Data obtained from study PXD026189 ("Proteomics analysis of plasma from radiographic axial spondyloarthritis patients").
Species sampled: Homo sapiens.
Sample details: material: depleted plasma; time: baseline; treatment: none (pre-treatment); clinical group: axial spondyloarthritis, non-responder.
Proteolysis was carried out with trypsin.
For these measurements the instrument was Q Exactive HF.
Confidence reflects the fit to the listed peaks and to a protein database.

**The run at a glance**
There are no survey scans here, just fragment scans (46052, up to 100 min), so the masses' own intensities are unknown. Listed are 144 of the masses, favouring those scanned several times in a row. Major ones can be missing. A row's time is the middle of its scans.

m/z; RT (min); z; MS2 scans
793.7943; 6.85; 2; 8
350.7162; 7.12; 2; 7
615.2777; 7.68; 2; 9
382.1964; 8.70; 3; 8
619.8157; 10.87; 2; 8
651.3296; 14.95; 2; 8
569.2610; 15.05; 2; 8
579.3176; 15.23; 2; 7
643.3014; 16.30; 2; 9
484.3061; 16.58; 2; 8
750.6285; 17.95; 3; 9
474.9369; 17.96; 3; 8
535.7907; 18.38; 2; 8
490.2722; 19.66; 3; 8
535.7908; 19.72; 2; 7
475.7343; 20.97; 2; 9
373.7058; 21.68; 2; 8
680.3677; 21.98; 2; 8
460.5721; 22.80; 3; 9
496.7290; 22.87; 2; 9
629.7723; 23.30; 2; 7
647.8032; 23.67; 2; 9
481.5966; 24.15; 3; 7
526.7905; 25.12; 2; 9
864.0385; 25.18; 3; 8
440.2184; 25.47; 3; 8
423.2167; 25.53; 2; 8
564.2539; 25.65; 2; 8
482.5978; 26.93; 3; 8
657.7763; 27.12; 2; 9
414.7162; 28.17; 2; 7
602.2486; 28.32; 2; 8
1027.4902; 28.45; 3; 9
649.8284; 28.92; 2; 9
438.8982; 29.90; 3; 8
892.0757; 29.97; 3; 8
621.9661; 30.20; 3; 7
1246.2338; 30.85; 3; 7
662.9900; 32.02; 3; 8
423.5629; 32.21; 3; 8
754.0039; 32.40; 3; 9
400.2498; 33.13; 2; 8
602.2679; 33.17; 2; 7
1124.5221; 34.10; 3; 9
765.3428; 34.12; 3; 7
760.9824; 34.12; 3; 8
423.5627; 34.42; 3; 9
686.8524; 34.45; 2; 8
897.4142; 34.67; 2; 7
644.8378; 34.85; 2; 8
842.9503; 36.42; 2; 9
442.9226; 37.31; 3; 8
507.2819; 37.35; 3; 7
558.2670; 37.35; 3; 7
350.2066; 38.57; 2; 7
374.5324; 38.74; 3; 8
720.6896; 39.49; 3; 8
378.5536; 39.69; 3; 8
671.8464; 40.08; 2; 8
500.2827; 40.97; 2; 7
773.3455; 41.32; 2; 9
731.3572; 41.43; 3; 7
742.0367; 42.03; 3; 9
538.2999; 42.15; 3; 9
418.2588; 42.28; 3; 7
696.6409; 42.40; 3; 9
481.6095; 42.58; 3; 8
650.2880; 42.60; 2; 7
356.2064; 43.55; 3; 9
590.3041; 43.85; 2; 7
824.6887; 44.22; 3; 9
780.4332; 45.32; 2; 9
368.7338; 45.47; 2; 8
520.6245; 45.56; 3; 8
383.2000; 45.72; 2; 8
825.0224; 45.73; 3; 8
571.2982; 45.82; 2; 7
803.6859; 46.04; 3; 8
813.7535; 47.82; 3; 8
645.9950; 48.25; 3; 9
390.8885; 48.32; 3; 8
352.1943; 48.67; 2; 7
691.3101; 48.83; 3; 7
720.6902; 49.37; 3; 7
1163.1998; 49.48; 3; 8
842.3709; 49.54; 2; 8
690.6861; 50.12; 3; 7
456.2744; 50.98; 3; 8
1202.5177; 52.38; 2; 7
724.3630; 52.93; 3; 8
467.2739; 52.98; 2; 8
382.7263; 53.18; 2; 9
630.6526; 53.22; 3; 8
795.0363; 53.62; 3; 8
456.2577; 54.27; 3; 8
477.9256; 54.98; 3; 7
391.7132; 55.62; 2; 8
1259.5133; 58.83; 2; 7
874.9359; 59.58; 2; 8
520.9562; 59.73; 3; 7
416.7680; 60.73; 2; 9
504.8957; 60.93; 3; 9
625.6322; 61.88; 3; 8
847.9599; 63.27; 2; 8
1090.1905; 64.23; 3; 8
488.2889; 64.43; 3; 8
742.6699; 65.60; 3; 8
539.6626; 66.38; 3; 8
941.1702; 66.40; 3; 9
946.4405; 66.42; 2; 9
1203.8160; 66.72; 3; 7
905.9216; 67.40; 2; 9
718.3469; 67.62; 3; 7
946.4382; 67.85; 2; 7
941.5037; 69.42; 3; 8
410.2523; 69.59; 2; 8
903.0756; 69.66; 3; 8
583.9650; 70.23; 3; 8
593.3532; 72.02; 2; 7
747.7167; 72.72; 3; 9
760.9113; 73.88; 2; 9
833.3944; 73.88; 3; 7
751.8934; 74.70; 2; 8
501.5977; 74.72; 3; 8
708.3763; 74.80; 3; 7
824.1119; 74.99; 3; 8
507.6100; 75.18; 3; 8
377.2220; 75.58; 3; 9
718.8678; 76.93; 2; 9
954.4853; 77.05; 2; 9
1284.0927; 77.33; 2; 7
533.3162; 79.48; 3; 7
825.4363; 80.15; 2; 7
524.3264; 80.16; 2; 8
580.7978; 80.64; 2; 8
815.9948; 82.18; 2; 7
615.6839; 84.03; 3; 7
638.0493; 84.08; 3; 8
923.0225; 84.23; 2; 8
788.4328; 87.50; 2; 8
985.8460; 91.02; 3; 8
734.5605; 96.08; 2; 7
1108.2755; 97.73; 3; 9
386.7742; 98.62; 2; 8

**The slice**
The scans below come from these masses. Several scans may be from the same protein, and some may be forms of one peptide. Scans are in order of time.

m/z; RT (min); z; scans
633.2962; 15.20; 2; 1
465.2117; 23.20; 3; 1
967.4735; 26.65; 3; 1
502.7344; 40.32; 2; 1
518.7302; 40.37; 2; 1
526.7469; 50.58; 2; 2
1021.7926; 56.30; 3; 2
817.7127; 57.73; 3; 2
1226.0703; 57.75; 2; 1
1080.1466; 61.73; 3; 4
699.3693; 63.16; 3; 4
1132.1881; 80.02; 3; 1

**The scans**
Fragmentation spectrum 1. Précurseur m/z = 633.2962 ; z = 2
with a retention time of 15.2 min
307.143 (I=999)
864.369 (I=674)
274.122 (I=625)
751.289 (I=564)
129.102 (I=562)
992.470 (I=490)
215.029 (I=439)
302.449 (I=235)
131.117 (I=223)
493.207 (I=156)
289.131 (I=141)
Call: LC[Carbamidomethyl]KIEEADC[Carbamidomethyl]K
Confidence: confident
Not ruled out: none found
Source protein: Complement component C6 (C6, P13671)
Annotation:
y1-H2O	129.102
b2	274.122
y2-H2O	289.131
y2	307.143
y4	493.207
y6	751.289
y7	864.369
y8	992.470

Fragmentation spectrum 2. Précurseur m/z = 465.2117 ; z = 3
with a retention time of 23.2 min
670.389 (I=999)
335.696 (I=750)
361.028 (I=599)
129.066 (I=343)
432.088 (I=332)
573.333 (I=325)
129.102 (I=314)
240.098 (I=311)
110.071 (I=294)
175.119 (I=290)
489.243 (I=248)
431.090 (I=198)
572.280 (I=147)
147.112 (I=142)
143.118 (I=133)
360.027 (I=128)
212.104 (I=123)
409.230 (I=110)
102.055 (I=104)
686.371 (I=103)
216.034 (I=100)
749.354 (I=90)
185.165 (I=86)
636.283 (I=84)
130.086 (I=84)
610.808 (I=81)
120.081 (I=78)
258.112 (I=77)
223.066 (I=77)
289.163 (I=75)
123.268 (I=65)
Call: EQQC[Carbamidomethyl]VIM[Oxidation]AENR
Confidence: confident
Not ruled out: none found
Source protein: Plasminogen (PLG, P00747) (or a close relative)
Annotation:
a1	102.055
y1	175.119
b2-H2O	240.098
b2	258.112
y2	289.163
y4	489.243
y5-CH4SO	572.280
y5	636.283
y6	749.354

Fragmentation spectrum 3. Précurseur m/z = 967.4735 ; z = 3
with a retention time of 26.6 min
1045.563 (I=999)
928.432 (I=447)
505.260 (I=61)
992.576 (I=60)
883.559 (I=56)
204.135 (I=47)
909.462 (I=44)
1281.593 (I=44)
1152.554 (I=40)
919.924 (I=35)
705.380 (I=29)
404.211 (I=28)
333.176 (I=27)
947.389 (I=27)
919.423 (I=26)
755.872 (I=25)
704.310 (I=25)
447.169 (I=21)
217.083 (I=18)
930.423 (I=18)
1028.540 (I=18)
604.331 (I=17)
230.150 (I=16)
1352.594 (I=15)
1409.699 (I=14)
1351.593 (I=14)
Call: TDEHYTVETDNFSSVLTIKNC[Carbamidomethyl]LRR isolated at M+2
Confidence: tentative
Not ruled out: TDEHYTVETDNFSSVLTIKN[Deamidated]C[Carbamidomethyl]LRR isolated at M+1 [doubtful]
Source protein: Titin (TTN, Q8WZ42), if the peptide is right
Annotation, assuming the first:
b2	217.083
y4	604.331
b16++	919.924

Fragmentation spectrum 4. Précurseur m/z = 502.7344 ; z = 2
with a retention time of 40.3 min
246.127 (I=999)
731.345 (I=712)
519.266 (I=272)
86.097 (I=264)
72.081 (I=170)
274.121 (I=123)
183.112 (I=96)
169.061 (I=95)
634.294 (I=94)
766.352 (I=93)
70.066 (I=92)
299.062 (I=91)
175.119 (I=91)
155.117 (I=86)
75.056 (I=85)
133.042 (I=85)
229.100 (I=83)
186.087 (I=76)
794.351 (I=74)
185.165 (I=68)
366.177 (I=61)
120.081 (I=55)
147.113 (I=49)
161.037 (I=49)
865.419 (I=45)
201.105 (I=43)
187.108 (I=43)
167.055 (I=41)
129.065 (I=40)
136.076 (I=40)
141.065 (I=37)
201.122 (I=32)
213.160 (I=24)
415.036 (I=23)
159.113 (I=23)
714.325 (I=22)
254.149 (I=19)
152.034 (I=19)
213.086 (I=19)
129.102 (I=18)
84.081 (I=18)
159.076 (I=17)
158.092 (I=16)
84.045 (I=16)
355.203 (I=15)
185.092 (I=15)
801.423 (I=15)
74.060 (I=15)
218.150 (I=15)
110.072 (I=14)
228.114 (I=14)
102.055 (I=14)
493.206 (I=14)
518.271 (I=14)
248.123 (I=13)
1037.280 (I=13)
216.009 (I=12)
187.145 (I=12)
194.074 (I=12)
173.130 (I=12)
Call: C[Carbamidomethyl]LPDGTWR
Confidence: confident
Not ruled out: none found
Source protein: Complement component C6 (C6, P13671)
Annotation:
immonium P	70.066
immonium T	74.060
immonium L/I	86.097
a1	133.042
int GT-H2O	141.065
y1-NH3	158.092
int GT	159.076
y1	175.119
int PD-CO	185.092
int PD	213.086
a2	246.127
b2	274.121
y6++	366.177
y4	519.266
y5	634.294
y6-NH3	714.325
y6	731.345

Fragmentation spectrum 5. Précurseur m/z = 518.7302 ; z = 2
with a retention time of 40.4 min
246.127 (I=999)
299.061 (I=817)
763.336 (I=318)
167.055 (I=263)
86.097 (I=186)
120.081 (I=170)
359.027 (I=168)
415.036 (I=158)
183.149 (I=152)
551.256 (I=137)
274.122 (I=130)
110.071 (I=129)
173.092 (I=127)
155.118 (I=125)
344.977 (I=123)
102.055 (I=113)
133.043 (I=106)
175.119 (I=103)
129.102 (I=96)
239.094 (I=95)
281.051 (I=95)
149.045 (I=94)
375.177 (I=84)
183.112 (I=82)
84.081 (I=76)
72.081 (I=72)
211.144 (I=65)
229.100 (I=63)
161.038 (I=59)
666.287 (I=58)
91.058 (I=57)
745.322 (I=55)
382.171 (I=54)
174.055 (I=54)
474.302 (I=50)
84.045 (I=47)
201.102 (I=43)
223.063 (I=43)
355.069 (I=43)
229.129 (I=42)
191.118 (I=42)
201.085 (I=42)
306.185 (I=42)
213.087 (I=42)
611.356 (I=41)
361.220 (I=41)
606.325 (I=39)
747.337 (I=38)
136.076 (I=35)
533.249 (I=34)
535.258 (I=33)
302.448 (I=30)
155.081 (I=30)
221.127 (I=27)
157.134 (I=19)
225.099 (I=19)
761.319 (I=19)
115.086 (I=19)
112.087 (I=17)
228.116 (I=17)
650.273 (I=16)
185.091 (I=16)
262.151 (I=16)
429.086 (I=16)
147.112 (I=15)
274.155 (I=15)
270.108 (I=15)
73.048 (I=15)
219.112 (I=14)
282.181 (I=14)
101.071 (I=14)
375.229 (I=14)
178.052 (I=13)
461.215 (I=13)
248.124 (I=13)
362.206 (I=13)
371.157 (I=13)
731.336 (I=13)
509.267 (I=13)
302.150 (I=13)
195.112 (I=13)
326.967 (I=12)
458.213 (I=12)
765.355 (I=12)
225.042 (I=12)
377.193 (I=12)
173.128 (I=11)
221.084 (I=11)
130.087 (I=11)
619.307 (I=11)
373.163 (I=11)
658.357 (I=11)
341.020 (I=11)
Compared with scan 4, this peptide measures about 31.99 Da heavier. Shared peaks include scan 4's b2 and y1. Shifted by that mass, divided by the ion's charge: scan 4's y4 to 551.256, y5 to 666.287, y6 to 763.336, y6++ to 382.171.
Call: C[Carbamidomethyl]LPDGTW[Dioxidation]R
Confidence: fairly confident
Not ruled out: none found
Source protein: Complement component C6 (C6, P13671)
Annotation:
immonium L/I	86.097
immonium R-NH3	112.087
a1	133.043
y1	175.119
a2	246.127
int PDG	270.108
b2	274.122
int PDGT	371.157
y6-H2O++	373.163
y2-H2O	375.177
y6++	382.171
y4-H2O	533.249
y4	551.256
y5	666.287
y6-H2O	745.322
y6	763.336

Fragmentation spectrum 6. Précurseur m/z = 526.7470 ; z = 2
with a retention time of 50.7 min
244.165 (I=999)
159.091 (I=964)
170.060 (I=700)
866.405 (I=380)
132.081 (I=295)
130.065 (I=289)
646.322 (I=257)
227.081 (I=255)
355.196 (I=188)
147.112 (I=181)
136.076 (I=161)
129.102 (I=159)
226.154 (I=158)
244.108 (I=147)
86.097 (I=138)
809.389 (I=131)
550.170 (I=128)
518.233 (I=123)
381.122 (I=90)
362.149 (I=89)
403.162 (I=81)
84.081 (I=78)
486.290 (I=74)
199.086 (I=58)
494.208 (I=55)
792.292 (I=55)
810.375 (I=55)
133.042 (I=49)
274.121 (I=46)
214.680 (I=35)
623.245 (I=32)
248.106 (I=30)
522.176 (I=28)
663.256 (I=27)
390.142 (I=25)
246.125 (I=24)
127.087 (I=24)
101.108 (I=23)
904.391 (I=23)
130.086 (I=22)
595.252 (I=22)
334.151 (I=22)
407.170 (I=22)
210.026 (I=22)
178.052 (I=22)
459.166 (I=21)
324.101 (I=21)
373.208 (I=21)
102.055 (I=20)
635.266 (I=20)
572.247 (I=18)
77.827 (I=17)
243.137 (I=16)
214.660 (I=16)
Call: WGYC[Carbamidomethyl]LEPK
Confidence: confident
Not ruled out: none found
Source protein: Coagulation factor XII (F12, P00748)
Annotation:
immonium K-NH3	84.081
immonium L/I	86.097
immonium K	101.108
immonium E	102.055
y1-H2O	129.102
y1-NH3	130.086
immonium C(cam)	133.042
immonium Y	136.076
y1	147.112
immonium W	159.091
y2-H2O	226.154
b2	244.108
y2	244.165
int C[Carbamidomethyl]L-CO	246.125
int C[Carbamidomethyl]L	274.121
int YC[Carbamidomethyl]	324.101
y3-H2O	355.196
y3	373.208
int GYC[Carbamidomethyl]	381.122
int C[Carbamidomethyl]LE	403.162
b3	407.170
y4	486.290
int GYC[Carbamidomethyl]L	494.208
parent-NH3++	518.233
y5	646.322
y6	809.389
y7	866.405

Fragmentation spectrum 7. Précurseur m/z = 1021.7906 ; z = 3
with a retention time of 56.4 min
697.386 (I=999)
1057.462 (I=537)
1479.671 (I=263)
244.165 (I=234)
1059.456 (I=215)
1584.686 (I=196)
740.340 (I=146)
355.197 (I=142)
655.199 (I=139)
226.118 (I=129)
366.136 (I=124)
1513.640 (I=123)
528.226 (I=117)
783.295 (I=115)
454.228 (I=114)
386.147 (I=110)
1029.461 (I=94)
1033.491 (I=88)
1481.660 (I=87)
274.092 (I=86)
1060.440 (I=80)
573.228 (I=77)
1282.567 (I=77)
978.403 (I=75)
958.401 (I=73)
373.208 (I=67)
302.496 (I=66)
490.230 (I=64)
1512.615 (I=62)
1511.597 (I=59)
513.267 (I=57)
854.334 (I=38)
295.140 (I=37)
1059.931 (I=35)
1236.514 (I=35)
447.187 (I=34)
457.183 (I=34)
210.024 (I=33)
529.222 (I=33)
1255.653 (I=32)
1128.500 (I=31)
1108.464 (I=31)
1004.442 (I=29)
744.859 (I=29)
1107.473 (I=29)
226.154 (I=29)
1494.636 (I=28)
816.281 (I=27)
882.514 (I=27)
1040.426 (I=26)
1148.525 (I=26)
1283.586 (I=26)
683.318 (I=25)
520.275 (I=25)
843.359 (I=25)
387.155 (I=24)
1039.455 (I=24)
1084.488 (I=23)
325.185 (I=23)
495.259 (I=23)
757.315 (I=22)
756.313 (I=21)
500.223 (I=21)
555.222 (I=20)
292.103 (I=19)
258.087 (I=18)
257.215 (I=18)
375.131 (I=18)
Call: KLYDYC[Carbamidomethyl]DVPQC[Carbamidomethyl]AAPSFDC[Trioxidation]GKPQVEPK
Confidence: leaning
Not ruled out: none found
Source protein: Plasminogen (PLG, P00747), if the peptide is right
Annotation:
int PQ	226.118
y2-H2O	226.154
y2	244.165
int VPQ	325.185
y3-H2O	355.197
y3	373.208
int C[Carbamidomethyl]DV	375.131
int PQC[Carbamidomethyl]	386.147
int PSFD	447.187
int PQVE	454.228
int PQC[Carbamidomethyl]A	457.183
b4	520.275
int PQC[Carbamidomethyl]AA	528.226
int PSFDC[Trioxidation]G	655.199
y6	697.386
y13++	740.340
b12++	757.315
b6	843.359
y8	882.514
b7	958.401
a8	1029.461
y9	1033.491
b8-H2O	1039.455
b8-NH3	1040.426
b8	1057.462
y10	1148.525
b10	1282.567
y13	1479.671
b12	1513.640
b13	1584.686

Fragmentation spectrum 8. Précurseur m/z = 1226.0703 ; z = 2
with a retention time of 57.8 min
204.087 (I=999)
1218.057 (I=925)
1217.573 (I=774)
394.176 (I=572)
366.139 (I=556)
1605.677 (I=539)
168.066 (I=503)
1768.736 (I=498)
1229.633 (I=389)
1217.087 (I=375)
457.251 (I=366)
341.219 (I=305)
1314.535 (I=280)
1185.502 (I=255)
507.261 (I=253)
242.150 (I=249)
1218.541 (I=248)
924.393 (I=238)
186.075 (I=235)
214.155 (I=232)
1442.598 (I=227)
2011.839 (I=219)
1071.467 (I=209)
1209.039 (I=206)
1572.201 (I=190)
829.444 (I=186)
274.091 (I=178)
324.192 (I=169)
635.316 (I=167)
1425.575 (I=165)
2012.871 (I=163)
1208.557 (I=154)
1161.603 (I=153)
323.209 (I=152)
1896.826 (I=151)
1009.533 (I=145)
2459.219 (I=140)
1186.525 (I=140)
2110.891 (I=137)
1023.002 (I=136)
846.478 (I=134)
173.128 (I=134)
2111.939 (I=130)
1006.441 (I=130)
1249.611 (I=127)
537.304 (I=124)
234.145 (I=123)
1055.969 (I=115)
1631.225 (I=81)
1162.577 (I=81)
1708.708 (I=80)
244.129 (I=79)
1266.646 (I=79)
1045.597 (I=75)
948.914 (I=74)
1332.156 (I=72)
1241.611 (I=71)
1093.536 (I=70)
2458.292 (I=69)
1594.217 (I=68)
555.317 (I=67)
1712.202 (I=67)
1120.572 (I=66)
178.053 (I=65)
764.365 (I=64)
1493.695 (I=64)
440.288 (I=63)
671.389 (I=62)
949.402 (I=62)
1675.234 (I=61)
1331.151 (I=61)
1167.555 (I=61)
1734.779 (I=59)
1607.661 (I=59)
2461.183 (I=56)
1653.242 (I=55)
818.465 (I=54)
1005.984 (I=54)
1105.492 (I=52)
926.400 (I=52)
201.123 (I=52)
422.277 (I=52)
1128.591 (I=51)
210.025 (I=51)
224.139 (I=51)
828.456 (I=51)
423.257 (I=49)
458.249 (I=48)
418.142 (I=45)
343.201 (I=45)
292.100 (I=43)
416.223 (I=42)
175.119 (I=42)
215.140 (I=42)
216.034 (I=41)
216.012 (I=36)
Call: QIVVDKYYQENFC[Carbamidomethyl]EQIC[Carbamidomethyl]SK
Confidence: confident
Not ruled out: none found
Source protein: Complement component C6 (C6, P13671)
Annotation:
a2	214.155
b2-H2O	224.139
y2	234.145
b2	242.150
int DK	244.129
b3-H2O	323.209
b3-NH3	324.192
b3	341.219
int VDK	343.201
y3	394.176
int C[Carbamidomethyl]EQ	418.142
b4-H2O	422.277
b4-NH3	423.257
b4	440.288
y4	507.261
b5-H2O	537.304
b5	555.317
y5	635.316
y6	764.365
b7-H2O	828.456
b7-NH3	829.444
b7	846.478
y7	924.393
y14++	948.914
y15++	1006.441
b8	1009.533
y16++	1055.969
y8	1071.467
y17++	1105.492
b9-NH3	1120.572
y9	1185.502
parent-H2O++	1217.087
parent-NH3++	1217.573
b10-NH3	1249.611
b10	1266.646
y10	1314.535
y11-NH3	1425.575
y11	1442.598
y12	1605.677
y13	1768.736
y14	1896.826
y15	2011.839
y16	2110.891

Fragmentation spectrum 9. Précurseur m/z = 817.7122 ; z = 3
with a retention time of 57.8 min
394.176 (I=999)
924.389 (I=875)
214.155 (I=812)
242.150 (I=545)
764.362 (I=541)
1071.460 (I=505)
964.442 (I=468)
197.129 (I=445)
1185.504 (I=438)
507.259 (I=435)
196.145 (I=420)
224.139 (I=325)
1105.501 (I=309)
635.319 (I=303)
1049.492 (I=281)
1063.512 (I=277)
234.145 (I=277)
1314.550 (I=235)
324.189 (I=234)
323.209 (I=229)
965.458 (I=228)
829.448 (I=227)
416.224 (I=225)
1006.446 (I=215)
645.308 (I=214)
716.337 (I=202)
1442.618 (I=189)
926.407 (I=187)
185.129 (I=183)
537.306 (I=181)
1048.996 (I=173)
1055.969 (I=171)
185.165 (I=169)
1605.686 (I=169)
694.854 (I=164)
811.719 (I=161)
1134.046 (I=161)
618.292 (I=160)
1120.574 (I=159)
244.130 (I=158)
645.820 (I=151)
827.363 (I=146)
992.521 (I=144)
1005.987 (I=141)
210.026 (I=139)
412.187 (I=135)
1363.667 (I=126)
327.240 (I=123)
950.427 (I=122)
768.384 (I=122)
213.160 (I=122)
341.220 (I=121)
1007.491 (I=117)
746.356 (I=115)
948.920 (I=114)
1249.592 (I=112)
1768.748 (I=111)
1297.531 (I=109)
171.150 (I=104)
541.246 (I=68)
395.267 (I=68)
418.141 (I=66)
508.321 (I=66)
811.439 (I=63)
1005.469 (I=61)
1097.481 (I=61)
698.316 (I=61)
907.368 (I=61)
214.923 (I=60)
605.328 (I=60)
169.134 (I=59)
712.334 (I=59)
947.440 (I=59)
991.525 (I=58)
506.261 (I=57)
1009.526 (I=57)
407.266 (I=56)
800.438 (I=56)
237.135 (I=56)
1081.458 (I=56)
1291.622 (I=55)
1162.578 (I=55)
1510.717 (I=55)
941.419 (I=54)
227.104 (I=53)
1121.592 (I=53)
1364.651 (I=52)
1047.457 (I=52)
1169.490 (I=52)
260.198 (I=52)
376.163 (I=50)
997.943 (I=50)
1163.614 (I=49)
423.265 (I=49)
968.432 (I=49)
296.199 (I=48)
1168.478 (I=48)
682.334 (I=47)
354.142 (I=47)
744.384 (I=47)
The same neutral mass as scan 8, at another charge and at about the same time. The peaks in common include that scan's y9, y10, y11, y12, y13, y14++, y16++ and y17++.
Call: QIVVDKYYQENFC[Carbamidomethyl]EQIC[Carbamidomethyl]SK
Confidence: confident
Not ruled out: none found
Source protein: Complement component C6 (C6, P13671)
Annotation:
int IV-CO	185.165
int IV	213.160
a2	214.155
b2-H2O	224.139
y2	234.145
b2	242.150
int DK	244.130
b3-H2O	323.209
b3-NH3	324.189
b3	341.220
y3-H2O	376.163
y3	394.176
int C[Carbamidomethyl]EQ	418.141
b4-NH3	423.265
int VDKY	506.261
y4	507.259
b5-H2O	537.306
y5-NH3	618.292
y5	635.319
b11-NH3++	682.334
y6-H2O	746.356
y6	764.362
parent-H2O+++	811.719
b7-NH3	829.448
y7-NH3	907.368
y7	924.389
y14++	948.920
b15-NH3++	964.442
b8-H2O	991.525
b8-NH3	992.521
b8	1009.526
y16-NH3++	1047.457
y16++	1055.969
y8	1071.460
y17++	1105.501
b9-NH3	1120.574
y9-NH3	1168.478
y9-NH3 M+1	1169.490
y9	1185.504
y10-NH3	1297.531
y10	1314.550
b11-NH3	1363.667
y11	1442.618
b12-NH3	1510.717
y12	1605.686
y13	1768.748

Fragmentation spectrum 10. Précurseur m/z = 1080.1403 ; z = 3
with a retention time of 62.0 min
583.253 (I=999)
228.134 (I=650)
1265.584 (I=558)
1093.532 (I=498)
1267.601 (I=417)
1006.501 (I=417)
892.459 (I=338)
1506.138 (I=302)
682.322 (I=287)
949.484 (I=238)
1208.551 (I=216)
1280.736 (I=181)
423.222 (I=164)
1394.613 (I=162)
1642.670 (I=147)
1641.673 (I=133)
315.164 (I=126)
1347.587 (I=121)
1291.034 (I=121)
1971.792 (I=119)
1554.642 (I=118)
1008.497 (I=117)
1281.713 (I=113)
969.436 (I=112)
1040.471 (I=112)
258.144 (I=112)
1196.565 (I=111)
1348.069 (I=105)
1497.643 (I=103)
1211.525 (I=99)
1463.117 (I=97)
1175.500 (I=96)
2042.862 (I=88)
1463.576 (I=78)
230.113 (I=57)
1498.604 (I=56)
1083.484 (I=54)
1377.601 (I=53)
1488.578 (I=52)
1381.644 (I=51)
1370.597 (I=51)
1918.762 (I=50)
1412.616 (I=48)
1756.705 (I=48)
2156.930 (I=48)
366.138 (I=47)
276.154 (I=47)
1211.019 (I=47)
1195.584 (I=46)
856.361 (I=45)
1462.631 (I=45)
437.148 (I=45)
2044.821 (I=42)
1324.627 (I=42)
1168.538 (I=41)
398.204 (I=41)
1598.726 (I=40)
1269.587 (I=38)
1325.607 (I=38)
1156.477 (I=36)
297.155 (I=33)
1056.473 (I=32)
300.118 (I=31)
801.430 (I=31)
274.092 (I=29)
Call: VQSTELC[Carbamidomethyl]AGHLAGGTDSC[Carbamidomethyl]Q[Deamidated]GDSGGPLVC[Carbamidomethyl]FEK
Confidence: confident
Not ruled out: none found
Source protein: Plasminogen (PLG, P00747)
Annotation:
b2	228.134
y2-H2O	258.144
y2	276.154
b3-H2O	297.155
b3	315.164
y6++	398.204
y3	423.222
int C[Carbamidomethyl]FE	437.148
y4	583.253
y5	682.322
y7	892.459
y8	949.484
y9	1006.501
b10	1083.484
y10	1093.532
y23++	1175.500
b11	1196.565
y11	1208.551
y24++	1211.019
y24++ M+1	1211.525
y12	1265.584
b12	1267.601
y25++	1291.034
b13	1324.627
y26++	1347.587
y13-NH3	1377.601
b14	1381.644
y13	1394.613
y28++	1462.631
y29-NH3++	1497.643
y29++	1506.138
y14	1554.642
y15	1641.673
y15 M+1	1642.670
y16	1756.705
y19	1971.792
y20	2042.862

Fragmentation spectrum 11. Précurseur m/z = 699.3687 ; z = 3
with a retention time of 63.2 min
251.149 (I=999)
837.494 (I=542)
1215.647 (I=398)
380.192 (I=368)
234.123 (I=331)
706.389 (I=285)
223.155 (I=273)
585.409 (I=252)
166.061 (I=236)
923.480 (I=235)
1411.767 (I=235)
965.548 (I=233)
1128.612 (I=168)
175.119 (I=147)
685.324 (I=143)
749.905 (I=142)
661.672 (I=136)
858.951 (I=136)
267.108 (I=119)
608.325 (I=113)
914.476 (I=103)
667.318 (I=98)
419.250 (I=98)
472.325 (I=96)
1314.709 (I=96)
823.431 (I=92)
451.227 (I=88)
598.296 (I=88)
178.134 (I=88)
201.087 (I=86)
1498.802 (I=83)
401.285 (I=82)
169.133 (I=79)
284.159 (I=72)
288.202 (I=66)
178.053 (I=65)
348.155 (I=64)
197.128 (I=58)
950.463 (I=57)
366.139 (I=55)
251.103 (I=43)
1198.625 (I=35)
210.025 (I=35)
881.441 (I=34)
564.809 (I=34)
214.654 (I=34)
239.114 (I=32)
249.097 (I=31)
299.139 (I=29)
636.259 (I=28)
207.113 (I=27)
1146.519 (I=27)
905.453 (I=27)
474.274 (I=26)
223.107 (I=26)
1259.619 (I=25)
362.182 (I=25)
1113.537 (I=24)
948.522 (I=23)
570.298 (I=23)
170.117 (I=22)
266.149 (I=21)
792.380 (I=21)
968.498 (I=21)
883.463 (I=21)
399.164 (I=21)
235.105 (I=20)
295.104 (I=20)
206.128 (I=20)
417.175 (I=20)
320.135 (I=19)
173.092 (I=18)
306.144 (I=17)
Call: LHEAFSPVSYQHDLALLR
Confidence: confident
Not ruled out: none found
Source protein: Coagulation factor XII (F12, P00748)
Annotation:
int PV-CO	169.133
int EA-CO	173.092
y1	175.119
int PV	197.128
int EA	201.087
int FS-CO	207.113
int SY-CO	223.107
a2	223.155
int FS	235.105
int HE-CO	239.114
int HE-H2O	249.097
int SY	251.103
b2	251.149
int SPV-H2O	266.149
int HE	267.108
int SPV	284.159
y2	288.202
int AFS	306.144
int EAF	348.155
b3-H2O	362.182
b3	380.192
y3	401.285
y7++	419.250
b4	451.227
y4	472.325
y8-H2O++	474.274
y9++	564.809
a5	570.298
y5	585.409
b5	598.296
y10++	608.325
y17+++	661.672
b6-H2O	667.318
b6	685.324
y12++	706.389
y13++	749.905
y14++	823.431
y7	837.494
y15++	858.951
b8	881.441
y16-H2O++	914.476
y16++	923.480
y8-NH3	948.522
b9-H2O	950.463
y8	965.548
b10-H2O	1113.537
y9	1128.612
y10-NH3	1198.625
y10	1215.647
b11	1259.619
y11	1314.709
y12	1411.767
y13	1498.802

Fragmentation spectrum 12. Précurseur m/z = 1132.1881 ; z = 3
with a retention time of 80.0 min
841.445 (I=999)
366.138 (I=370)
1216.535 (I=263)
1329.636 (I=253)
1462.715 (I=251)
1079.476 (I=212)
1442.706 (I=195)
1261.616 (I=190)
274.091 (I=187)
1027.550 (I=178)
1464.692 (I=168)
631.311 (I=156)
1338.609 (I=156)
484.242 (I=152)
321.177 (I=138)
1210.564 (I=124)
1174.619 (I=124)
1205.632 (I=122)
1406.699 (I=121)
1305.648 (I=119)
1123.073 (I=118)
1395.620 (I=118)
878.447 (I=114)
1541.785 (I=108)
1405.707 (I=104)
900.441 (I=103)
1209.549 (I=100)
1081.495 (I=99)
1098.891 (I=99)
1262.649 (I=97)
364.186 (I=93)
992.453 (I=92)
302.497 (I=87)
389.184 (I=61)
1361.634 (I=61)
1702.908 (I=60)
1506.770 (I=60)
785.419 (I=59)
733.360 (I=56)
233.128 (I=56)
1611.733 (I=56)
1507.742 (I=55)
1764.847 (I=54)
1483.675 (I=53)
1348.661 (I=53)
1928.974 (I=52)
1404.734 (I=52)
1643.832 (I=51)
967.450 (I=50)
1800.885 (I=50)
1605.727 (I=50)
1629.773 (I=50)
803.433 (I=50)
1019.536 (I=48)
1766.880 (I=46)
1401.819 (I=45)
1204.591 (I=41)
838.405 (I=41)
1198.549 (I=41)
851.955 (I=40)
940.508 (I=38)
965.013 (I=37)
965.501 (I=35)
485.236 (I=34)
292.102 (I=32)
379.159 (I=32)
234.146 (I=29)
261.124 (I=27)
Call: DLTSLGHNENQQ[Deamidated]GSFSSQGGSSFSVPIFYSSK isolated at M+1
Confidence: fairly confident
Not ruled out: none found
Source protein: Complement component C6 (C6, P13671)
Annotation:
y2	234.146
y3	321.177
y6-NH3++	364.186
y4	484.242
y5	631.311
b8	838.405
y7	841.445
y8	940.508
b9	967.450
y9	1027.550
b10	1081.495
y10	1174.619
b11	1209.549
b12	1338.609
b13	1395.620
y13	1405.707
y13 M+1	1406.699
y14	1462.715
y17	1764.847

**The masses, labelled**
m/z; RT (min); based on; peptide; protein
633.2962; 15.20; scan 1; LC[Carbamidomethyl]KIEEADC[Carbamidomethyl]K; C6
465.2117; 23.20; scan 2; EQQC[Carbamidomethyl]VIM[Oxidation]AENR; PLG (or a close relative)
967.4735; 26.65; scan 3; TDEHYTVETDNFSSVLTIKNC[Carbamidomethyl]LRR isolated at M+2 (only a guess); TTN, if the peptide is right
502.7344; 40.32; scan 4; C[Carbamidomethyl]LPDGTWR; C6
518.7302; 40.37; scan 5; C[Carbamidomethyl]LPDGTW[Dioxidation]R; C6
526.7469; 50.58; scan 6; WGYC[Carbamidomethyl]LEPK; F12
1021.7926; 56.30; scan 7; KLYDYC[Carbamidomethyl]DVPQC[Carbamidomethyl]AAPSFDC[Trioxidation]GKPQVEPK (uncertain); PLG, if the peptide is right
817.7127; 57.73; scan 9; QIVVDKYYQENFC[Carbamidomethyl]EQIC[Carbamidomethyl]SK; C6
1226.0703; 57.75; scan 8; QIVVDKYYQENFC[Carbamidomethyl]EQIC[Carbamidomethyl]SK; C6
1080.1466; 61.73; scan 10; VQSTELC[Carbamidomethyl]AGHLAGGTDSC[Carbamidomethyl]Q[Deamidated]GDSGGPLVC[Carbamidomethyl]FEK; PLG
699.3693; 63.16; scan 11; LHEAFSPVSYQHDLALLR; F12
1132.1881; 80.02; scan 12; DLTSLGHNENQQ[Deamidated]GSFSSQGGSSFSVPIFYSSK isolated at M+1; C6

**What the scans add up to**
- Scans 1, 4, 5, 8, 9 and 12: 4 peptides of Complement component C6 (C6, P13671). These scans cover residues 49-67, 132-141, 257-288 and 686-693 of its 934 residues.
- Scans 2 and 10: 2 peptides of Plasminogen (PLG, P00747). These scans cover residues 70-80 and 739-769 of its 810 residues. 1 of the peptides could also come from a close relative. Scan 7 may belong here too.
- Scans 6 and 11: 2 peptides of Coagulation factor XII (F12, P00748). These scans cover residues 85-92 and 449-466 of its 615 residues.